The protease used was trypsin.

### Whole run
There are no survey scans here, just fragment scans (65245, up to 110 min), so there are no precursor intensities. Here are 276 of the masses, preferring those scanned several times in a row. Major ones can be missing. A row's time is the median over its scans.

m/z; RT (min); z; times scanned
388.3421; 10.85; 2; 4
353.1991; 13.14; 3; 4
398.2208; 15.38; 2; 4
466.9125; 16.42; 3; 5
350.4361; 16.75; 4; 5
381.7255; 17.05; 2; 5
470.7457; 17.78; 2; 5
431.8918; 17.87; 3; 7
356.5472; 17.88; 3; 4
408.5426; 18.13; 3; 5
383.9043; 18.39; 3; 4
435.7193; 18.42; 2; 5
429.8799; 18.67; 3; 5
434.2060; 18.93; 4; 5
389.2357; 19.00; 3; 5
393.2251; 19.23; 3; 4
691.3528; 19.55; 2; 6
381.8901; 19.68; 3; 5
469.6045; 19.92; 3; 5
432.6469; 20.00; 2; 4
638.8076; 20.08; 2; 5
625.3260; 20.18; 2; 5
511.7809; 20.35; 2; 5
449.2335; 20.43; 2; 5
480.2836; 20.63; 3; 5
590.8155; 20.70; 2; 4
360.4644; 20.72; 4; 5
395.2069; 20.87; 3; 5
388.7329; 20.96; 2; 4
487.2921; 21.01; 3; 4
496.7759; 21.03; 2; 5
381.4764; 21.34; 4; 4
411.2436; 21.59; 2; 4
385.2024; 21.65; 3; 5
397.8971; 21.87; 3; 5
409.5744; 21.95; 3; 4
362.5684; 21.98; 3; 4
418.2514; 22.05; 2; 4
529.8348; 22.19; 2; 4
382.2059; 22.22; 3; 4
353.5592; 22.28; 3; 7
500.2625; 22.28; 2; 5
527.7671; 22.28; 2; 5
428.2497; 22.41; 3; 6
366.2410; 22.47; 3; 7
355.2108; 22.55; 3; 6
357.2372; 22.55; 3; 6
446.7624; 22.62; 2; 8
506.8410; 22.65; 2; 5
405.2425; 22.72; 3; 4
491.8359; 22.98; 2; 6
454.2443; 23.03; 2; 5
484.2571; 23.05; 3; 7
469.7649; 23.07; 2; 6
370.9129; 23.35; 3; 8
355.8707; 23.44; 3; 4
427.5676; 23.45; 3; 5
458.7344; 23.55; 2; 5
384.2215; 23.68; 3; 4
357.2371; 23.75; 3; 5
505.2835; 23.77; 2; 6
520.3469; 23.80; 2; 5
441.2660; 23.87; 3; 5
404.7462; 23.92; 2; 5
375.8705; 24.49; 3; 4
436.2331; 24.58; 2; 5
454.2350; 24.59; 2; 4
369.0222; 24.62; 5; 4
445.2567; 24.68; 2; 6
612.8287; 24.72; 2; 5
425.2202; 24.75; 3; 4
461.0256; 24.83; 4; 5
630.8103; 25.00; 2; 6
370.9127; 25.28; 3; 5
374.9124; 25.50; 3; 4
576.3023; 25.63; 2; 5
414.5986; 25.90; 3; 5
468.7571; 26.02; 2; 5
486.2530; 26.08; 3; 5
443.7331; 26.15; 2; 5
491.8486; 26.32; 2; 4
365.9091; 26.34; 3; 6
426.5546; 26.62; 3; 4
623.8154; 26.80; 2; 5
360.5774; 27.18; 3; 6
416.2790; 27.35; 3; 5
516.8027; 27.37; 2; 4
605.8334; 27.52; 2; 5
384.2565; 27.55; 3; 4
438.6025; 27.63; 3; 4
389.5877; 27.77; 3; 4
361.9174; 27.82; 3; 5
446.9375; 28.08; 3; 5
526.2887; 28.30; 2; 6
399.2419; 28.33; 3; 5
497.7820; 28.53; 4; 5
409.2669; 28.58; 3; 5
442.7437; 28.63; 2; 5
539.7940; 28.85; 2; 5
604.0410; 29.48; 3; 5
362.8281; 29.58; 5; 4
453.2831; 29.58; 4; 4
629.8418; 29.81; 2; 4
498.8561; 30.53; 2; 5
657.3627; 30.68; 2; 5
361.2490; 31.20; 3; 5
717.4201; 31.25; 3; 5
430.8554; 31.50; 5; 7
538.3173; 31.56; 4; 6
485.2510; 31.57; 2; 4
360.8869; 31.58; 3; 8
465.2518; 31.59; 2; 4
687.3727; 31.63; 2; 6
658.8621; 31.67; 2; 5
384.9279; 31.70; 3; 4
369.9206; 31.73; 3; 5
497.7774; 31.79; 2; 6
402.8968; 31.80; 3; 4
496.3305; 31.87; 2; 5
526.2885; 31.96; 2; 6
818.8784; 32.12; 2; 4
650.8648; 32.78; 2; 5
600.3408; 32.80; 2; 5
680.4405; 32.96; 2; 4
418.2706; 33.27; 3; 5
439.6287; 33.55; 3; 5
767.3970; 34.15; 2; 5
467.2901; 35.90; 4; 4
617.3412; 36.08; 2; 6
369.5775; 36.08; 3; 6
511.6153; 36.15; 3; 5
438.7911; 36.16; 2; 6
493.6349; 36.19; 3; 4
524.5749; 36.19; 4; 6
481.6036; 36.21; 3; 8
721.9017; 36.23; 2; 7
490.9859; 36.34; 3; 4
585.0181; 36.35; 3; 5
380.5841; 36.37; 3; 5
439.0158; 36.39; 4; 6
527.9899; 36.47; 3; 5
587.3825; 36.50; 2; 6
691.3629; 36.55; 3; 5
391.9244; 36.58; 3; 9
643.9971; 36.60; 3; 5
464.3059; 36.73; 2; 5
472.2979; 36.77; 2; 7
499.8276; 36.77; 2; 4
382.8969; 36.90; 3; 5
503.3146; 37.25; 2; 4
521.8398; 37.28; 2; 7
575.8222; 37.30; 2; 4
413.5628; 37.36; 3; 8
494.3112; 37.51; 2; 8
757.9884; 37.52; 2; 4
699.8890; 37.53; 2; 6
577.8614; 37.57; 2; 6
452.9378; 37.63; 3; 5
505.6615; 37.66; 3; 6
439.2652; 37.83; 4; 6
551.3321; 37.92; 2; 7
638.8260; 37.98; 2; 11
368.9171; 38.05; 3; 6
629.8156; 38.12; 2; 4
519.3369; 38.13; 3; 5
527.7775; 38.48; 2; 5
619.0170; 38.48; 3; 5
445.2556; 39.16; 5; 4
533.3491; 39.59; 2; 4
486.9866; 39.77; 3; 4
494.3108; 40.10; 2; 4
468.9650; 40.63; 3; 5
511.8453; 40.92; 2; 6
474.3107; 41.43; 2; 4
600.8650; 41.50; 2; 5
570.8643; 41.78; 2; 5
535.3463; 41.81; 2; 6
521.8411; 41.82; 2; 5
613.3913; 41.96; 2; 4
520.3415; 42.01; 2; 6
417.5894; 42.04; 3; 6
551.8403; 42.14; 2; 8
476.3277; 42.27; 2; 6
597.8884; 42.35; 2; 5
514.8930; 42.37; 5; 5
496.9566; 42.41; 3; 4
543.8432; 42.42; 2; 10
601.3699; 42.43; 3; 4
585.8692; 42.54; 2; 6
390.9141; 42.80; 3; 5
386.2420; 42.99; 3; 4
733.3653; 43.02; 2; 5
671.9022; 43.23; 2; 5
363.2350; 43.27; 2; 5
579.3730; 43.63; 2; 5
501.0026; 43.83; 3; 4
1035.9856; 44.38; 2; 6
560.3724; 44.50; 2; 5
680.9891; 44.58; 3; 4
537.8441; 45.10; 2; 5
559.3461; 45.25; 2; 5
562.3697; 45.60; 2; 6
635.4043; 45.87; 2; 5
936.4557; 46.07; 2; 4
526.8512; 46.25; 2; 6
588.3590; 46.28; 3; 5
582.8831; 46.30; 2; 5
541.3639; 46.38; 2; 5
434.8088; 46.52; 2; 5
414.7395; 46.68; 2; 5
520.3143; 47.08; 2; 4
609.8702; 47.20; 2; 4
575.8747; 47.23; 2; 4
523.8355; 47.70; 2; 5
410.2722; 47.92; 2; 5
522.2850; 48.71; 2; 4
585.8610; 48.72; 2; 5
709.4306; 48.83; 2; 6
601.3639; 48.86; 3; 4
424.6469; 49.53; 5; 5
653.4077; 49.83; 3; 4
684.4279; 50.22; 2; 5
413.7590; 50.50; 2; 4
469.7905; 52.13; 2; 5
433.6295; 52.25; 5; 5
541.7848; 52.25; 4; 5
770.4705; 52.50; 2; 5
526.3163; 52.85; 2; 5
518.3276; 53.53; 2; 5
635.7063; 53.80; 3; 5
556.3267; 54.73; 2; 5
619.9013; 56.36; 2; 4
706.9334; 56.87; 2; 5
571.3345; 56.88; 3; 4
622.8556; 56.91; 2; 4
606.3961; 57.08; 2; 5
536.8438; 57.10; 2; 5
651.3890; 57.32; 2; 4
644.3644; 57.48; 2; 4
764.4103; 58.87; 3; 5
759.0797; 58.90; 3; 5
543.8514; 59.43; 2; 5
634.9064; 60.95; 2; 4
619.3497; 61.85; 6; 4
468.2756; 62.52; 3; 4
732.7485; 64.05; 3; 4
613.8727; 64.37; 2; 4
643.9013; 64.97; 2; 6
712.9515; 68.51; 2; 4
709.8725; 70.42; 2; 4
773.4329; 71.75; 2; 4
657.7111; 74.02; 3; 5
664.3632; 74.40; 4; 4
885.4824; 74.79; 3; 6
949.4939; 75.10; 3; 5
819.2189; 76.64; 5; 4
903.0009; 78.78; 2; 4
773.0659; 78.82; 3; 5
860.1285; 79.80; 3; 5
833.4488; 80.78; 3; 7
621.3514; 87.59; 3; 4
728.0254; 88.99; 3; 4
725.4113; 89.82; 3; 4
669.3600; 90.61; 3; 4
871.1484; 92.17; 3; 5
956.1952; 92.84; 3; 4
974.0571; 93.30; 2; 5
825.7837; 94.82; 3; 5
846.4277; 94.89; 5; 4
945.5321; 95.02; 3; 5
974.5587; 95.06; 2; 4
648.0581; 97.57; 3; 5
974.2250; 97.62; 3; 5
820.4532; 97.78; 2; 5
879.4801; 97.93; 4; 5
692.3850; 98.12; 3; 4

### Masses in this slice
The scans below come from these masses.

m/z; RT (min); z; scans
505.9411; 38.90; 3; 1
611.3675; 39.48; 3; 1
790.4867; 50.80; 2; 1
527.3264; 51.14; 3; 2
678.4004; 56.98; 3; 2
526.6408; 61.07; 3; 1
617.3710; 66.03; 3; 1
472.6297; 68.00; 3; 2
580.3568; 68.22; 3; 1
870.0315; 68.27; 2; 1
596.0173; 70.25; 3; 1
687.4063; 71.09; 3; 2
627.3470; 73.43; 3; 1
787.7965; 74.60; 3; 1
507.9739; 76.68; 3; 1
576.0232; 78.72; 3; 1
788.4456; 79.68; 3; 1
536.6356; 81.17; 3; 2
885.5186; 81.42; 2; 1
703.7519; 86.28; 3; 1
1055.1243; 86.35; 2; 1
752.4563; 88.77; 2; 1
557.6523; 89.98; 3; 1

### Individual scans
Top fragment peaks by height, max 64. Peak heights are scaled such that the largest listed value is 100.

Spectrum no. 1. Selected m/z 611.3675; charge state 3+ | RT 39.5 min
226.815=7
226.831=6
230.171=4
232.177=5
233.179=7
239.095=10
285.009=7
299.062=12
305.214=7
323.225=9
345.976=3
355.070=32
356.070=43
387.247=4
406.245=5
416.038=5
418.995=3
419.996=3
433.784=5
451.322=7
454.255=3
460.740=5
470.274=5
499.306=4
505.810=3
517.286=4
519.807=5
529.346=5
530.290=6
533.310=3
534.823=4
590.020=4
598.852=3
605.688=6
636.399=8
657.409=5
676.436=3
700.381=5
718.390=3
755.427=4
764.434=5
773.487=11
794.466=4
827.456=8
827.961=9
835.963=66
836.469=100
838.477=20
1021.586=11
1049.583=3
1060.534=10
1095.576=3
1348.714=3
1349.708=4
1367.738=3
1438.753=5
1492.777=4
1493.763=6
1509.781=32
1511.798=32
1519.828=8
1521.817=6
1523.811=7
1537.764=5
Labelled peaks:
- y1+, 451.32
- y3+, 636.40
- y7+, 1095.58
- b2++, 433.78
- b3++, 499.31
- b4++, 534.82
- b5++, 598.85
- precursor-NH3+++, 605.69
- cleaved tag, 305.21
Best candidate: [+304.2071]-K[+304.2071]EMAQGQK[+304.2071]
Match confidence: 90%
Runners-up: none

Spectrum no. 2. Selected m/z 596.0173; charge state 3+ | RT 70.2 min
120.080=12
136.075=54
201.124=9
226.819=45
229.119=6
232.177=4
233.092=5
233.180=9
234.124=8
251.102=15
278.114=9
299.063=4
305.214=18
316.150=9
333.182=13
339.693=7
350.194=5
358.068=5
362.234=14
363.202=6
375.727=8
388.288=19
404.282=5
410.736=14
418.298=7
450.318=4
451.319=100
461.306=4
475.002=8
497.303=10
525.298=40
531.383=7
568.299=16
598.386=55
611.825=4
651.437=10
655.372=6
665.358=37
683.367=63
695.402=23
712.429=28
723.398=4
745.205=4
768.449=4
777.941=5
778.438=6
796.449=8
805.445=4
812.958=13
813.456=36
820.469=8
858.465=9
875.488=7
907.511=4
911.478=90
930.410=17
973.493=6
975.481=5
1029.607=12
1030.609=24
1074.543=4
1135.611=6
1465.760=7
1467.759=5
Labelled peaks:
- y1+, 451.32
- y3+, 651.44
- b4+, 820.47
- b4++, 410.74
- b5+, 907.51
- b7+, 1135.61
- b8++, 611.83
- cleaved tag, 305.21
Best candidate: [+304.2071]-RLMDSIDSLK[+304.2071]
Match confidence: 60%
Runners-up: none

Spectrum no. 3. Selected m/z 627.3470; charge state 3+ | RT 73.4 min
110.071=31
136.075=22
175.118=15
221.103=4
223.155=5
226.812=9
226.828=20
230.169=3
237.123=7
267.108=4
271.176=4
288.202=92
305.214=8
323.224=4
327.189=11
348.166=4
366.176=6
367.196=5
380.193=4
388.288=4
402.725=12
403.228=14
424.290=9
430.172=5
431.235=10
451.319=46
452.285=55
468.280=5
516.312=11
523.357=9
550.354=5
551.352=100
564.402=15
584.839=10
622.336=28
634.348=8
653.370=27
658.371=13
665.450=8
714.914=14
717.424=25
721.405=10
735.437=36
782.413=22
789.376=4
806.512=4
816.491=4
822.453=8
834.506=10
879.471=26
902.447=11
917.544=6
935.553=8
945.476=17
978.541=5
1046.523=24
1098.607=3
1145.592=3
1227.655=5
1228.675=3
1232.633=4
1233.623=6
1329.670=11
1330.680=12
Labelled peaks:
- y1+, 175.12
- y2+, 288.20
- y3+, 403.23
- y4+, 516.31
- y5+, 653.37
- y5++, 327.19
- y6+, 782.41
- y7+, 945.48
- y8+, 1046.52
- y9+, 1145.59
- y10+, 1232.63
- y11+, 1329.67
- b1+, 452.29
- b2+, 551.35
- b4+, 735.44
- b5+, 834.51
- b6+, 935.55
- b7+, 1098.61
- b8+, 1227.66
- y2-NH3+, 271.18
- b4-H2O+, 717.42
- b5-H2O+, 816.49
- b6-H2O+, 917.54
- a1+, 424.29
- a2+, 523.36
- a5+, 806.51
- internal EH, 267.11
- internal HID, 366.18
- internal EHI, 380.19
- internal YEH, 430.17
- Imm-H, 110.07
- Imm-Y, 136.08
- cleaved tag, 305.21
- y11+ M+1, 1330.68
Best candidate: [+304.2071]-FVPSVTYEHIDLR
Match confidence: 99%
Runners-up: none

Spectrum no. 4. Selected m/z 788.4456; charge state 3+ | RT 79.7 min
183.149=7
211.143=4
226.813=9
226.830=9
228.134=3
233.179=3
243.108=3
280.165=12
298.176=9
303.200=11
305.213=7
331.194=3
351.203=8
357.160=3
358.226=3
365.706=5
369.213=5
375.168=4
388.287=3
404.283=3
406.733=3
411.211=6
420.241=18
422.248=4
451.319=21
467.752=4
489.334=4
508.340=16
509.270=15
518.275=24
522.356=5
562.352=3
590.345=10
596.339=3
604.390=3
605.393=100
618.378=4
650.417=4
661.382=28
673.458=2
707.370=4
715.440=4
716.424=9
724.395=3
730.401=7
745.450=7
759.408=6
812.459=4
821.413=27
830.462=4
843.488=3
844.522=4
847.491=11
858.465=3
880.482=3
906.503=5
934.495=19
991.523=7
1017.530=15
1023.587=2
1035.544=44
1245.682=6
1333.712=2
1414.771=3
Labelled peaks:
- y1+, 451.32
- y2+, 508.34
- y3+, 605.39
- y3++, 303.20
- y5+, 847.49
- b1+, 420.24
- b3+, 590.35
- b4+, 661.38
- b5+, 821.41
- b6+, 934.50
- b7+, 1035.54
- b9+, 1245.68
- y4-H2O+, 715.44
- y4-NH3+, 716.42
- y5-NH3+, 830.46
- b7-H2O+, 1017.53
- a3+, 562.35
- a6+, 906.50
- internal PI-CO, 183.15
- internal PI, 211.14
- internal LN, 228.13
- internal NQ, 243.11
- internal PIS-H2O, 280.17
- internal PIS, 298.18
- internal C[+57.0215]IT-H2O, 357.16
- internal PISA, 369.21
- internal C[+57.0215]IT, 375.17
- internal PISALN, 596.34
- cleaved tag, 305.21
Best candidate: [+304.2071]-N[+0.9840]GLAC[+57.0215]ITPISALNQPGK[+304.2071]
Match confidence: 99%
Runners-up: none

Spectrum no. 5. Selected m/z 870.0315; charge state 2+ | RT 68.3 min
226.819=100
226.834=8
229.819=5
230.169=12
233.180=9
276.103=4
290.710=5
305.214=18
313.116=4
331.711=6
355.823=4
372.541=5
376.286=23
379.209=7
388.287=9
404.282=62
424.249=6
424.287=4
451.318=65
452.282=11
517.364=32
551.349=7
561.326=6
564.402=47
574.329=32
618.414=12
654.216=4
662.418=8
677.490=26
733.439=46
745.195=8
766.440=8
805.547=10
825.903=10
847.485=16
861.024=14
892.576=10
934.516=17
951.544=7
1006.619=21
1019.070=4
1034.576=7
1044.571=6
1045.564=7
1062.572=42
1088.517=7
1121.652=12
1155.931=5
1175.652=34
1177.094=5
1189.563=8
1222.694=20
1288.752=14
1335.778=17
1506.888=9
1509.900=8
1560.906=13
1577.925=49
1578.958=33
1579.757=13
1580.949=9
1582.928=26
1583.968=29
Labelled peaks:
- y1+, 451.32
- y2+, 564.40
- y3+, 677.49
- y4+, 805.55
- y5+, 892.58
- y6+, 1006.62
- y7+, 1121.65
- y7++, 561.33
- y8+, 1222.69
- y9+, 1335.78
- b1+, 404.28
- b2+, 517.36
- b3+, 618.41
- b4+, 733.44
- b5+, 847.49
- b6+, 934.52
- b7+, 1062.57
- b8+, 1175.65
- b9+, 1288.75
- b7-H2O+, 1044.57
- a1+, 376.29
- a7+, 1034.58
- precursor-H2O++, 861.02
- cleaved tag, 305.21
Best candidate: [+304.2071]-VLTDNSQILK[+304.2071]
Match confidence: 99%
Runners-up: none
Probable co-eluting peptide: [+304.2071]-FVTGGPMGDAGLTGR [z=2] - b2+ 551.35, y6+ 574.33, b5+ 766.44, y12+ 1088.52, y13+ 1189.56

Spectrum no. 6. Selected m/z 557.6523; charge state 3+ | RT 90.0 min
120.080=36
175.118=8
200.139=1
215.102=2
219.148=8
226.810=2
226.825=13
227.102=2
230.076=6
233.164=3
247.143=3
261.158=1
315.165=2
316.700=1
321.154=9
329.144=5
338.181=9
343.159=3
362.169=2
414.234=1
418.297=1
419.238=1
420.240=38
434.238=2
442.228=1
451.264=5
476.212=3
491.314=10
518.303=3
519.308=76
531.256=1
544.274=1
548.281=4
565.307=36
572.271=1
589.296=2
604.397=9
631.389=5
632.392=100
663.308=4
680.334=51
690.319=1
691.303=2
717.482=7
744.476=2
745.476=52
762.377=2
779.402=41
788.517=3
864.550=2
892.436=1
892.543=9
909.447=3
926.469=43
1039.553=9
Labelled peaks:
- y1+, 175.12
- y2+, 338.18
- y3+, 451.26
- y4+, 565.31
- y5+, 680.33
- y6+, 779.40
- y7+, 926.47
- y8+, 1039.55
- b1+, 420.24
- b2+, 519.31
- b3+, 632.39
- b4+, 745.48
- b5+, 892.54
- y2-NH3+, 321.15
- y3-NH3+, 434.24
- y4-NH3+, 548.28
- y5-NH3+, 663.31
- y6-NH3+, 762.38
- y7-NH3+, 909.45
- a2+, 491.31
- a3+, 604.40
- a4+, 717.48
- a5+, 864.55
- internal VD, 215.10
- internal FV-CO, 219.15
- internal DN, 230.08
- internal LF-CO, 233.16
- internal FV, 247.14
- internal LF, 261.16
- internal VDN, 329.14
- internal DNI, 343.16
- internal FVD, 362.17
- internal VDNI, 442.23
- internal FVDN, 476.21
- Imm-F, 120.08
Best candidate: [+304.2071]-DVLLFVDNIYR
Match confidence: 99%
Runners-up: none

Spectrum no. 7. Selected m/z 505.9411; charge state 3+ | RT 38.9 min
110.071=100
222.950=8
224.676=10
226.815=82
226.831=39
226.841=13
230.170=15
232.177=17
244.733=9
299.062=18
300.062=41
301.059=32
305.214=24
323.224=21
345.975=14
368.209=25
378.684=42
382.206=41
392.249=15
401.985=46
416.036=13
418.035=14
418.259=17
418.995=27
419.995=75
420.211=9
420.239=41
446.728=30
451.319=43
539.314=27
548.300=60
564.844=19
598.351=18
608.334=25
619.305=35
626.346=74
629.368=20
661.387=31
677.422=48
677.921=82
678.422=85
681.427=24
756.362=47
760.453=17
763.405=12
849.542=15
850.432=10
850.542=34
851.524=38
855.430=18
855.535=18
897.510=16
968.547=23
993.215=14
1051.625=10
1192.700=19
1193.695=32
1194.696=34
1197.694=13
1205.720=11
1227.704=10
Labelled peaks:
- y5+, 619.31
- y6+, 756.36
- y6++, 378.68
- y7+, 855.43
- b1+, 420.24
- b2+, 548.30
- b3+, 661.39
- b4+, 760.45
- b5+, 897.51
- a1+, 392.25
- Imm-H, 110.07
- cleaved tag, 305.21
Best candidate: [+304.2071]-N[+0.9840]QLVHDETVR
Match confidence: 95%
Runners-up: none

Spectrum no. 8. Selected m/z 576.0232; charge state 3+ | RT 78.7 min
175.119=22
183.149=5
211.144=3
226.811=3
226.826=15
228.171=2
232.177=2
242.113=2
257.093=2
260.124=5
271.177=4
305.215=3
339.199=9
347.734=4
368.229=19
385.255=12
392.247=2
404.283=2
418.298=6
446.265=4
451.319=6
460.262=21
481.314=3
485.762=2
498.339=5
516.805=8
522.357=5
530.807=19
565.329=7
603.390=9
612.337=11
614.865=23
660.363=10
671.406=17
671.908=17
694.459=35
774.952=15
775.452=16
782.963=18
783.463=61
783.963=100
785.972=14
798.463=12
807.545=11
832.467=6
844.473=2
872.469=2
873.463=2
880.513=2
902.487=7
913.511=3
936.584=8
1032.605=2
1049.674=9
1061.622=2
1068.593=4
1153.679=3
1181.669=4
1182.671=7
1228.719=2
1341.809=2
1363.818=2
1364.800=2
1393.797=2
Labelled peaks:
- y1+, 175.12
- y3+, 385.26
- y4+, 498.34
- y6+, 694.46
- y6++, 347.73
- y7+, 807.55
- y8+, 936.58
- y9+, 1049.67
- y10++, 603.39
- b1+, 392.25
- b3++, 339.20
- b5++, 460.26
- b6+, 1032.61
- b6++, 516.81
- b7++, 565.33
- b8+, 1228.72
- b8++, 614.87
- b9+, 1341.81
- b9++, 671.41
- y2-NH3+, 271.18
- y3-NH3+, 368.23
- y4-NH3+, 481.31
- b3-NH3+, 660.36
- b5-NH3+, 902.49
- cleaved tag, 305.22
- b9++ M+1, 671.91
Best candidate: [+304.2071]-SERIEIPVLPLR
Match confidence: 99%
Runners-up: none

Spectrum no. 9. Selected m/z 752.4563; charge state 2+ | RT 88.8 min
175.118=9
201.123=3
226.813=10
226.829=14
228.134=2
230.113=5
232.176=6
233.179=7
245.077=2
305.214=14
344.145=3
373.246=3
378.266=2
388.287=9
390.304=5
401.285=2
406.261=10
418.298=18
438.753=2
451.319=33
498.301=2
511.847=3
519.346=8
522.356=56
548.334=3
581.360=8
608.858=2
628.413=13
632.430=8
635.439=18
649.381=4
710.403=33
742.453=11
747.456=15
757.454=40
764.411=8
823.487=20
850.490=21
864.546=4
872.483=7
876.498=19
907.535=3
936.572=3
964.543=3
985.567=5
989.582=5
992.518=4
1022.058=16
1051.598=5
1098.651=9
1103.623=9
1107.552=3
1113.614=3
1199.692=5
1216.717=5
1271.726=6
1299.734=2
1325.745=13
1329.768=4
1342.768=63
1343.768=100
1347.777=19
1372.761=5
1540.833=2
Labelled peaks:
- y1+, 175.12
- y3+, 401.29
- y5+, 628.41
- y6+, 757.45
- y7+, 872.48
- y8+, 985.57
- y9+, 1098.65
- b1+, 406.26
- b2+, 519.35
- b3+, 632.43
- b4+, 747.46
- b5+, 876.50
- b6+, 989.58
- b7+, 1103.62
- b8+, 1216.72
- y4-NH3+, 498.30
- b8-NH3+, 1199.69
- a1+, 378.27
- cleaved tag, 305.21
Best candidate: [+304.2071]-TLIDELNLLR
Match confidence: 99%
Runners-up: none
Probable co-eluting peptide: [+304.2071]-IYELLDK[+304.2071]TDIDDVTQLAK[+304.2071] [z=4] - y1+ 451.32, y2+ 522.36, b2+ 581.36, y3+ 635.44, b3+ 710.40, b4+ 823.49, y5+ 864.55, b5+ 936.57, b6+ 1051.60

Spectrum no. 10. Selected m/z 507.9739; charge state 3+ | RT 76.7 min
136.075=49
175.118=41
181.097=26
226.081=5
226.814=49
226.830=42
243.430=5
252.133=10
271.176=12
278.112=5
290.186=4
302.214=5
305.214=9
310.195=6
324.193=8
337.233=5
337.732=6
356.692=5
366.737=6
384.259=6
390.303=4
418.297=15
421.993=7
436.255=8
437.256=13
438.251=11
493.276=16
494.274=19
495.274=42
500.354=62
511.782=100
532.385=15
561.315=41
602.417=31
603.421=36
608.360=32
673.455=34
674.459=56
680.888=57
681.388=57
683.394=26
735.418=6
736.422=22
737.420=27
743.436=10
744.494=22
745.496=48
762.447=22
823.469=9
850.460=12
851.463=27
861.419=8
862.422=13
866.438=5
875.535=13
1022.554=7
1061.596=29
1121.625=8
Labelled peaks:
- y1+, 175.12
- y4+, 500.35
- y6+, 762.45
- y7+, 875.54
- y9+, 1061.60
- b3++, 324.19
- b6+, 1022.55
- b6++, 511.78
- b7+, 1121.63
- b7++, 561.32
- y2-NH3+, 271.18
- y3-NH3+, 384.26
- y8-NH3++, 494.27
- b4-NH3+, 743.44
- cleaved tag, 305.21
Best candidate: [+304.2071]-RGELFDVLIR
Match confidence: 99%
Runners-up: none

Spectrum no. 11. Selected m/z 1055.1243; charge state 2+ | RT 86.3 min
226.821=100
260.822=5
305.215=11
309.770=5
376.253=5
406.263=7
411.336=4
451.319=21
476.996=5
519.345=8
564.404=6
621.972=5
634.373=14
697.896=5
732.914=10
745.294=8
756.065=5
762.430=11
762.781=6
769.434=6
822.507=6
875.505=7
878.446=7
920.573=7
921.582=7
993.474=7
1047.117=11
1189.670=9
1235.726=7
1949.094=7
Labelled peaks:
- y1+, 451.32
- y2+, 564.40
- y5+, 920.57
- b1+, 406.26
- b2+, 519.35
- b3+, 634.37
- b4+, 762.43
- b5+, 875.51
- b8+, 1189.67
- cleaved tag, 305.22
- y5+ M+1, 921.58
Best candidate: [+304.2071]-TIDQITNVVEQIK[+304.2071]
Match confidence: 99%
Runners-up: none

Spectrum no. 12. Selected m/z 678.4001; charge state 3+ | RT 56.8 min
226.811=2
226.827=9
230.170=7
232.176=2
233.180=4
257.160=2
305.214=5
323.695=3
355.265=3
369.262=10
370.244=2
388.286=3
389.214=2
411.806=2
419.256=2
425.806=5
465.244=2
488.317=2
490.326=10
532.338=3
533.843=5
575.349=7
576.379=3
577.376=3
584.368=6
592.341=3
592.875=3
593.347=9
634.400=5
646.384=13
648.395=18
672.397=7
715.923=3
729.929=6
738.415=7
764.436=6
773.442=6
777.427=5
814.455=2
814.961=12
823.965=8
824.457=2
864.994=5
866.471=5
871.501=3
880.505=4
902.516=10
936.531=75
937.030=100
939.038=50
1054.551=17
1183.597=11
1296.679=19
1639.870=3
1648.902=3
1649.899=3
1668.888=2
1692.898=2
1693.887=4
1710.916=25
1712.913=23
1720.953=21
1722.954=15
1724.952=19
Labelled peaks:
- y4+, 488.32
- y5+, 575.35
- y6+, 738.42
- y7+, 866.47
- y9+, 1054.55
- y10+, 1183.60
- y11+, 1296.68
- b1++, 369.26
- b2++, 425.81
- b3++, 490.33
- b4++, 533.84
- b5++, 584.37
- b6++, 648.40
- b7++, 729.93
- b8++, 773.44
- b9++, 823.97
- b10++, 880.51
- y2-NH3+, 257.16
- y3-NH3+, 370.24
- b8-H2O++, 764.44
- b9-H2O++, 814.96
- b10-H2O++, 871.50
- precursor-H2O+++, 672.40
- cleaved tag, 305.21
Best candidate: [+304.2071]-K[+304.2071]LESTQYSTLVR
Match confidence: 99%
Runners-up: none

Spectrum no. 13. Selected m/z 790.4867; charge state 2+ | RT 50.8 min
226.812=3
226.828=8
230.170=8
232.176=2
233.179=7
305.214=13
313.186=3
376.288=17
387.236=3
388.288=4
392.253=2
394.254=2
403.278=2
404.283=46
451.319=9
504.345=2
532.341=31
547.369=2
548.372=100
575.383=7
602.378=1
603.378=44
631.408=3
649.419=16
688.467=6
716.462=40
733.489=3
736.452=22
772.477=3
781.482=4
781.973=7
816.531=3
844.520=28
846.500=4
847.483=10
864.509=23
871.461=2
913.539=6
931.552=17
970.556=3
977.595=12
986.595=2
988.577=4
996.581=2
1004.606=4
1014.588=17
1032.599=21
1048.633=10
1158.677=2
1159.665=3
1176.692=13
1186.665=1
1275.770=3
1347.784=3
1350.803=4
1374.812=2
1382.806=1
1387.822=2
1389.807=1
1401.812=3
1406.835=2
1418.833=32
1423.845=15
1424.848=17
Labelled peaks:
- y1+, 451.32
- y2+, 548.37
- y3+, 649.42
- y4+, 736.45
- y5+, 864.51
- y6+, 977.60
- y7+, 1048.63
- y8+, 1176.69
- b1+, 404.28
- b2+, 532.34
- b3+, 603.38
- b4+, 716.46
- b5+, 844.52
- b6+, 931.55
- b7+, 1032.60
- y3-H2O+, 631.41
- y5-H2O+, 846.50
- y5-NH3+, 847.48
- y8-H2O+, 1158.68
- y8-NH3+, 1159.67
- b6-H2O+, 913.54
- b7-H2O+, 1014.59
- a1+, 376.29
- a2+, 504.35
- a3+, 575.38
- a4+, 688.47
- a5+, 816.53
- a7+, 1004.61
- precursor-H2O++, 781.48
- precursor-NH3++, 781.97
- internal QAI, 313.19
- cleaved tag, 305.21
Best candidate: [+304.2071]-VQAIQSTPK[+304.2071]
Match confidence: 99%
Runners-up: none

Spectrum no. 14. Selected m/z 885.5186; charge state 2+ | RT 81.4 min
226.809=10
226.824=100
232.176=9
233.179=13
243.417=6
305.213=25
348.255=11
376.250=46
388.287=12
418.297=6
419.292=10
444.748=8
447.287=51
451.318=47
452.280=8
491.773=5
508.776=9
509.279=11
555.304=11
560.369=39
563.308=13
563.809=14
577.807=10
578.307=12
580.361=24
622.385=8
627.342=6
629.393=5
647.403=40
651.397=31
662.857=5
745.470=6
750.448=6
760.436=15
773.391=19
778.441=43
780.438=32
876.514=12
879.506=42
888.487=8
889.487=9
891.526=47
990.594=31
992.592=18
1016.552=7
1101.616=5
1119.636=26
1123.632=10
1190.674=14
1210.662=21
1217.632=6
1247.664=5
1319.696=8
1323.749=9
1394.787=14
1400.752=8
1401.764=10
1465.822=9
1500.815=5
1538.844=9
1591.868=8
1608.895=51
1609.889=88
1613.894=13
Labelled peaks:
- y1+, 451.32
- y2+, 580.36
- y3+, 651.40
- y4+, 780.44
- y5+, 879.51
- y6+, 992.59
- y7+, 1123.63
- y8+, 1210.66
- y9+, 1323.75
- y10+, 1394.79
- b1+, 376.25
- b2+, 447.29
- b3+, 560.37
- b4+, 647.40
- b5+, 778.44
- b6+, 891.53
- b7+, 990.59
- b8+, 1119.64
- b9+, 1190.67
- b4-H2O+, 629.39
- b5-H2O+, 760.44
- b8-H2O+, 1101.62
- a1+, 348.26
- a2+, 419.29
- a5+, 750.45
- precursor-H2O++, 876.51
- cleaved tag, 305.21
Best candidate: [+304.2071]-AALSMIVEAEK[+304.2071]
Match confidence: 99%
Runners-up: none

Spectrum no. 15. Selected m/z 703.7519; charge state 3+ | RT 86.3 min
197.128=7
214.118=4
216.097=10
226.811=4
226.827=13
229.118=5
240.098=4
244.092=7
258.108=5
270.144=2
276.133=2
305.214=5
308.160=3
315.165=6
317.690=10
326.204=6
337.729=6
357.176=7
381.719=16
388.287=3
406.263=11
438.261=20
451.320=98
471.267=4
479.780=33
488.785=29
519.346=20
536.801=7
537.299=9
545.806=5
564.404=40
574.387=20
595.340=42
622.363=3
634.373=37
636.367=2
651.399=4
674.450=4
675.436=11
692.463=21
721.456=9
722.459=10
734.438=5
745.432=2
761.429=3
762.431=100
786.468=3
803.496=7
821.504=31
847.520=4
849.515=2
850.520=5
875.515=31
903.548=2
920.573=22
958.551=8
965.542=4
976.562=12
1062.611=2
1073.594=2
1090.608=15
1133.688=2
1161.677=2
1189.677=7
Same neutral mass as scan 11, at another charge and at about the same time. Shared peaks include that scan's b2+, b3+, b4+, b5+, b8+, y1+, y2+ and y5+.
Labelled peaks:
- y1+, 451.32
- y2+, 564.40
- y3+, 692.46
- y4+, 821.50
- y5+, 920.57
- y7+, 1133.69
- b1+, 406.26
- b2+, 519.35
- b3+, 634.37
- b4+, 762.43
- b5+, 875.52
- b6+, 976.56
- b7+, 1090.61
- b8+, 1189.68
- y3-H2O+, 674.45
- y3-NH3+, 675.44
- y4-H2O+, 803.50
- y5-NH3+, 903.55
- b6-H2O+, 958.55
- a4+, 734.44
- a5+, 847.52
- a7+, 1062.61
- a8+, 1161.68
- internal NV, 214.12
- internal TN, 216.10
- internal ID, 229.12
- internal EQ-H2O, 240.10
- internal DQ, 244.09
- internal EQ, 258.11
- internal TNV, 315.17
- internal IDQ, 357.18
- cleaved tag, 305.21
Best candidate: [+304.2071]-TIDQITNVVEQIK[+304.2071]
Match confidence: 99%
Runners-up: none

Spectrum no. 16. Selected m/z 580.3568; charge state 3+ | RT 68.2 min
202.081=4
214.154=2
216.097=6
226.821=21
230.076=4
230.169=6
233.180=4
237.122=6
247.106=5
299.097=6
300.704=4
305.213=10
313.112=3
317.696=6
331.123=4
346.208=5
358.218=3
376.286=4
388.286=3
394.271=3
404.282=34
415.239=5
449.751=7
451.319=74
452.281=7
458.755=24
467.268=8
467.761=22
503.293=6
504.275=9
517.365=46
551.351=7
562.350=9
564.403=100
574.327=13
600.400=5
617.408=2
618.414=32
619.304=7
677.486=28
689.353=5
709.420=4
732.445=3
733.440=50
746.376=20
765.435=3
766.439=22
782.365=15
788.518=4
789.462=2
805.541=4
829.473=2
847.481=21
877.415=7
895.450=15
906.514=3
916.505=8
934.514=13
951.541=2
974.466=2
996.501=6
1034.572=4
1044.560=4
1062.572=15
Same neutral mass as scan 5, in a different charge state and at about the same time. The peaks in common include that scan's b4+, b5+, b6+, b7+, y1+, y2+, y3+ and y4+.
Labelled peaks:
- y1+, 451.32
- y2+, 564.40
- y3+, 677.49
- y4+, 805.54
- b1+, 404.28
- b2+, 517.37
- b3+, 618.41
- b4+, 733.44
- b5+, 847.48
- b6+, 934.51
- b7+, 1062.57
- y4-NH3+, 788.52
- b3-H2O+, 600.40
- b5-H2O+, 829.47
- b6-H2O+, 916.51
- b7-H2O+, 1044.56
- a1+, 376.29
- a6+, 906.51
- a7+, 1034.57
- internal NS, 202.08
- internal SQ, 216.10
- internal DN, 230.08
- internal TDN-H2O, 313.11
- internal TDN, 331.12
- cleaved tag, 305.21
Best candidate: [+304.2071]-VLTDNSQILK[+304.2071]
Match confidence: 99%
Runners-up: none
Probable co-eluting peptide: [+304.2071]-FVTGGPMGDAGLTGR [z=3] - y5+ 503.29, b2+ 551.35, y6+ 574.33, y7+ 689.35, b4+ 709.42, y8+ 746.38, b5+ 766.44, y9+ 877.42, y10+ 974.47

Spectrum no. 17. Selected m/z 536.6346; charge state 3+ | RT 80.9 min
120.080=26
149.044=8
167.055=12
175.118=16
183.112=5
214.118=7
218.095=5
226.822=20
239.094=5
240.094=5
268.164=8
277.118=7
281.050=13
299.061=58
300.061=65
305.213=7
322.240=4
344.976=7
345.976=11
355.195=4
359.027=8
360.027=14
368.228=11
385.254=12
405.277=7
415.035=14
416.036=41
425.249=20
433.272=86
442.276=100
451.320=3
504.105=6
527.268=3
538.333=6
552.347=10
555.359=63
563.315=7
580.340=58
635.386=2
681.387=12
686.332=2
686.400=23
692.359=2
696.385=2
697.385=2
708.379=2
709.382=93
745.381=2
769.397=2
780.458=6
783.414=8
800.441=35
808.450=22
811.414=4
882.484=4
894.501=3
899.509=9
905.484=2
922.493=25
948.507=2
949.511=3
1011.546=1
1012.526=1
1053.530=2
Labelled peaks:
- y1+, 175.12
- y3+, 385.25
- y4+, 442.28
- y5+, 555.36
- y6+, 686.40
- y7+, 800.44
- y8+, 899.51
- b1+, 433.27
- b2+, 580.34
- b3+, 709.38
- b4+, 808.45
- b5+, 922.49
- b6+, 1053.53
- y3-NH3+, 368.23
- y4-NH3+, 425.25
- y5-NH3+, 538.33
- y7-NH3+, 783.41
- y8-NH3+, 882.48
- b2-NH3+, 563.32
- b3-NH3+, 692.36
- a1+, 405.28
- a2+, 552.35
- a3+, 681.39
- a4+, 780.46
- a5+, 894.50
- internal VN, 214.12
- internal LGP, 268.16
- internal FE, 277.12
- Imm-F, 120.08
- cleaved tag, 305.21
Best candidate: [+304.2071]-QFEVNMLGPLR
Match confidence: 99%
Runners-up: none

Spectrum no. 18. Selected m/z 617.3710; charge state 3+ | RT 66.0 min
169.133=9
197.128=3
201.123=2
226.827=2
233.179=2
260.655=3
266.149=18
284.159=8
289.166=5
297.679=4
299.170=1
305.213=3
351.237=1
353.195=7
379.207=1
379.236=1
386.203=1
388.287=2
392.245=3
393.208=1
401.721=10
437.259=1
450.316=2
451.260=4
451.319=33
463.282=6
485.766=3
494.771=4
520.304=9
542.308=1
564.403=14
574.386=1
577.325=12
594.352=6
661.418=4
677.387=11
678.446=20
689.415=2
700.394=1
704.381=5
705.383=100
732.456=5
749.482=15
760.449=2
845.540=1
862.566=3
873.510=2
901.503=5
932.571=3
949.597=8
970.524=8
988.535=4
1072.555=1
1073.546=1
Labelled peaks:
- y1+, 451.32
- y2+, 564.40
- y3+, 678.45
- y4+, 749.48
- y5+, 862.57
- y6+, 949.60
- b1+, 392.25
- b2+, 463.28
- b3+, 520.30
- b4+, 577.33
- b5+, 705.38
- b7+, 901.50
- b8+, 988.54
- y3-NH3+, 661.42
- y4-NH3+, 732.46
- y5-NH3+, 845.54
- y6-NH3+, 932.57
- b8-H2O+, 970.52
- a5+, 677.39
- a7+, 873.51
- internal PV-CO, 169.13
- internal PV, 197.13
- internal SL, 201.12
- internal PVS-H2O, 266.15
- internal PVS, 284.16
- internal LAN, 299.17
- internal SLAN, 386.20
- cleaved tag, 305.21
Best candidate: [+304.2071]-SAGGQPVSLANLK[+304.2071]
Match confidence: 99%
Runners-up: none

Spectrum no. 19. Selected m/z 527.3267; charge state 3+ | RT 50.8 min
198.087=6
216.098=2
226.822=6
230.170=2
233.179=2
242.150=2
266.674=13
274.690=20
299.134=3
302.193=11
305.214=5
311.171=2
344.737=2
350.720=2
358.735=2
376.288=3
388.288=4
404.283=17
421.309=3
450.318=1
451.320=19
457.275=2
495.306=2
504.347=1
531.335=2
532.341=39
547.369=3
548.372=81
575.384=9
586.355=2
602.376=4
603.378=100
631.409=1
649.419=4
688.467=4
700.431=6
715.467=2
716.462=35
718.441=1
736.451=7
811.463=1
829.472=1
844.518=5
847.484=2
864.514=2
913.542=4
Same neutral mass as scan 13, at another charge and at about the same time. The peaks in common include scan 13's b3+, b4+, b5+, y1+, y2+, y3+, y4+ and y5+.
Labelled peaks:
- y1+, 451.32
- y2+, 548.37
- y2++, 274.69
- y3+, 649.42
- y4+, 736.45
- y5+, 864.51
- b1+, 404.28
- b2+, 532.34
- b3+, 603.38
- b4+, 716.46
- b5+, 844.52
- y3-H2O+, 631.41
- y4-H2O+, 718.44
- y5-NH3+, 847.48
- b3-NH3+, 586.36
- b6-H2O+, 913.54
- a1+, 376.29
- a2+, 504.35
- a3+, 575.38
- a4+, 688.47
- internal QS-H2O, 198.09
- internal QS, 216.10
- internal IQ, 242.15
- cleaved tag, 305.21
Best candidate: [+304.2071]-VQAIQSTPK[+304.2071]
Match confidence: 99%
Runners-up: none

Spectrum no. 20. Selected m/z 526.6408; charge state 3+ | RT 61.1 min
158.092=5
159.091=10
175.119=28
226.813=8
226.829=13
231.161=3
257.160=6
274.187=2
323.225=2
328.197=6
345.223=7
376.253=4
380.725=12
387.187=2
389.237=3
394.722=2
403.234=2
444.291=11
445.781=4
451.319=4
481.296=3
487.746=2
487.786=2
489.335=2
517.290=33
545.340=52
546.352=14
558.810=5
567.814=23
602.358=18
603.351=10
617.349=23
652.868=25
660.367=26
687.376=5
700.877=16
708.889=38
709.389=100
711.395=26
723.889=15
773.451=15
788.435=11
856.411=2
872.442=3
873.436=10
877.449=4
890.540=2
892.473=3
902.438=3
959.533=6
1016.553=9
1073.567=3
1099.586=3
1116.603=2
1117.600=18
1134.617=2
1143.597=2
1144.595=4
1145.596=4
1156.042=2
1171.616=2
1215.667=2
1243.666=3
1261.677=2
Labelled peaks:
- y1+, 175.12
- y2+, 274.19
- y3+, 345.22
- y4+, 444.29
- y5+, 545.34
- y6+, 660.37
- y7+, 773.45
- y8+, 959.53
- y9+, 1016.55
- y10+, 1117.60
- b1++, 231.16
- b4++, 403.23
- b6++, 517.29
- b7+, 1134.62
- b7++, 567.81
- b8++, 617.35
- b9++, 652.87
- y1-NH3+, 158.09
- y2-NH3+, 257.16
- y3-NH3+, 328.20
- y10-H2O+, 1099.59
- b3-NH3+, 602.36
- b4-NH3+, 788.44
- b4-NH3++, 394.72
- b7-H2O+, 1116.60
- b7-H2O++, 558.81
- internal DTVA, 387.19
- Imm-W, 159.09
Best candidate: [+304.2071]-RTGWLDTVAVR
Match confidence: 99%
Runners-up: none

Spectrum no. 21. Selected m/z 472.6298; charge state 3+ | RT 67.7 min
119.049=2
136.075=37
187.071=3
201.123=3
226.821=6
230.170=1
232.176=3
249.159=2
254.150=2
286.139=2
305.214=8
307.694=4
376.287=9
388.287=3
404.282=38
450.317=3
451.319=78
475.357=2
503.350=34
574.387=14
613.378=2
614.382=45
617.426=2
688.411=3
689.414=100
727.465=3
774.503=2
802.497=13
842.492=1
Labelled peaks:
- y1+, 451.32
- y2+, 614.38
- y2++, 307.69
- y3+, 727.47
- y4+, 842.49
- b1+, 404.28
- b2+, 503.35
- b3+, 574.39
- b4+, 689.41
- b5+, 802.50
- a1+, 376.29
- a2+, 475.36
- a5+, 774.50
- internal AD, 187.07
- internal VAD, 286.14
- Imm-Y, 136.08
- cleaved tag, 305.21
Best candidate: [+304.2071]-VVADLYK[+304.2071]
Match confidence: 99%
Runners-up: none

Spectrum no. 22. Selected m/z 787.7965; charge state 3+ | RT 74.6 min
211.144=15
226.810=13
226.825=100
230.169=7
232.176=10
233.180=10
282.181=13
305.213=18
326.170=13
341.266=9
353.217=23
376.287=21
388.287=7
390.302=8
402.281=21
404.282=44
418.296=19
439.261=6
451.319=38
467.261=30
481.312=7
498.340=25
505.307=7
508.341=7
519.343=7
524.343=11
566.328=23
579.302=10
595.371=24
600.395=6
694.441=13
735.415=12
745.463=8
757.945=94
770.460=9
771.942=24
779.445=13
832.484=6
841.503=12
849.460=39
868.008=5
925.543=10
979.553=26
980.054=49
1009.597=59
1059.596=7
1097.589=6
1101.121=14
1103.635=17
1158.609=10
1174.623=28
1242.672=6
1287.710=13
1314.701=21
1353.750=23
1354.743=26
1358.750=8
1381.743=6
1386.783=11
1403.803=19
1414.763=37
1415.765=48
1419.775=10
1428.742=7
Labelled peaks:
- y4+, 498.34
- y8+, 925.54
- y11+, 1314.70
- y12+, 1428.74
- y14++, 979.55
- b1+, 404.28
- b4++, 524.34
- b9++, 832.48
- b10++, 868.01
- y4-NH3+, 481.31
- a1+, 376.29
- cleaved tag, 305.21
- y14++ M+1, 980.05
Best candidate: [+304.2071]-VPK[+304.2071]NPYENLAEPLIR
Match confidence: 90%
Runners-up: none

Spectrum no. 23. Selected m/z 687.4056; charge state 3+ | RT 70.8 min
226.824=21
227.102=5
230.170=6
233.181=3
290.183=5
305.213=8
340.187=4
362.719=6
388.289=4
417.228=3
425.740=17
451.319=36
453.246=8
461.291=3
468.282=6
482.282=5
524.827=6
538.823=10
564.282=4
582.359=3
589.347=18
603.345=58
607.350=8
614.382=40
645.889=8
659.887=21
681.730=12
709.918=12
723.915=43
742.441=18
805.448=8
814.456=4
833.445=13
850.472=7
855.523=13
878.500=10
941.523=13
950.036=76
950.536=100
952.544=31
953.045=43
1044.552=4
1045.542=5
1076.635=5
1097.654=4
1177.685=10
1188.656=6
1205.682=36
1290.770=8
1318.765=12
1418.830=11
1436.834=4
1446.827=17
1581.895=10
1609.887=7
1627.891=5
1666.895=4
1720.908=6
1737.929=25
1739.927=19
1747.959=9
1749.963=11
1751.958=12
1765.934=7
Labelled peaks:
- y1+, 451.32
- y2+, 614.38
- y3+, 742.44
- y4+, 855.52
- y6+, 1097.65
- y9+, 1436.83
- b1+, 468.28
- b4+, 850.47
- b4++, 425.74
- b5++, 482.28
- b6+, 1076.64
- b6++, 538.82
- b7+, 1205.68
- b7++, 603.35
- b8+, 1318.77
- b8++, 659.89
- b9+, 1446.83
- b9++, 723.92
- b10+, 1609.89
- b10++, 805.45
- y9-H2O+, 1418.83
- y9-H2O++, 709.92
- b2-NH3+, 607.35
- b4-NH3+, 833.45
- b4-NH3++, 417.23
- b7-NH3+, 1188.66
- a7+, 1177.69
- a8+, 1290.77
- a10+, 1581.90
- precursor-NH3+++, 681.73
- internal PE, 227.10
- internal PEI, 340.19
- cleaved tag, 305.21
Best candidate: [+304.2071]-YRPEILEIQYK[+304.2071]
Match confidence: 99%
Runners-up: none

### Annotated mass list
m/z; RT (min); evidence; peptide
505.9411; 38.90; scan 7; [+304.2071]-N[+0.9840]QLVHDETVR
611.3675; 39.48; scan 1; [+304.2071]-K[+304.2071]EMAQGQK[+304.2071]
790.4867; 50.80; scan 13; [+304.2071]-VQAIQSTPK[+304.2071]
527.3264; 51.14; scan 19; [+304.2071]-VQAIQSTPK[+304.2071]
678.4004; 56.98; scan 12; [+304.2071]-K[+304.2071]LESTQYSTLVR
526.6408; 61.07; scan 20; [+304.2071]-RTGWLDTVAVR
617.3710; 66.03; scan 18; [+304.2071]-SAGGQPVSLANLK[+304.2071]
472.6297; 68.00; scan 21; [+304.2071]-VVADLYK[+304.2071]
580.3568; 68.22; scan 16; [+304.2071]-VLTDNSQILK[+304.2071]
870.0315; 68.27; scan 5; [+304.2071]-VLTDNSQILK[+304.2071]
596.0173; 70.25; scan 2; [+304.2071]-RLMDSIDSLK[+304.2071] (uncertain)
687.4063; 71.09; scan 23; [+304.2071]-YRPEILEIQYK[+304.2071]
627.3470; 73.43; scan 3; [+304.2071]-FVPSVTYEHIDLR
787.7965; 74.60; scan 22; [+304.2071]-VPK[+304.2071]NPYENLAEPLIR
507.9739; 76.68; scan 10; [+304.2071]-RGELFDVLIR
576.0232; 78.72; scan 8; [+304.2071]-SERIEIPVLPLR
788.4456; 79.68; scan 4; [+304.2071]-N[+0.9840]GLAC[+57.0215]ITPISALNQPGK[+304.2071]
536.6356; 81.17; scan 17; [+304.2071]-QFEVNMLGPLR
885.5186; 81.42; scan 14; [+304.2071]-AALSMIVEAEK[+304.2071]
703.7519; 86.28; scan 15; [+304.2071]-TIDQITNVVEQIK[+304.2071]
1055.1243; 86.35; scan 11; [+304.2071]-TIDQITNVVEQIK[+304.2071]
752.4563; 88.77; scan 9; [+304.2071]-TLIDELNLLR
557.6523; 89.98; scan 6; [+304.2071]-DVLLFVDNIYR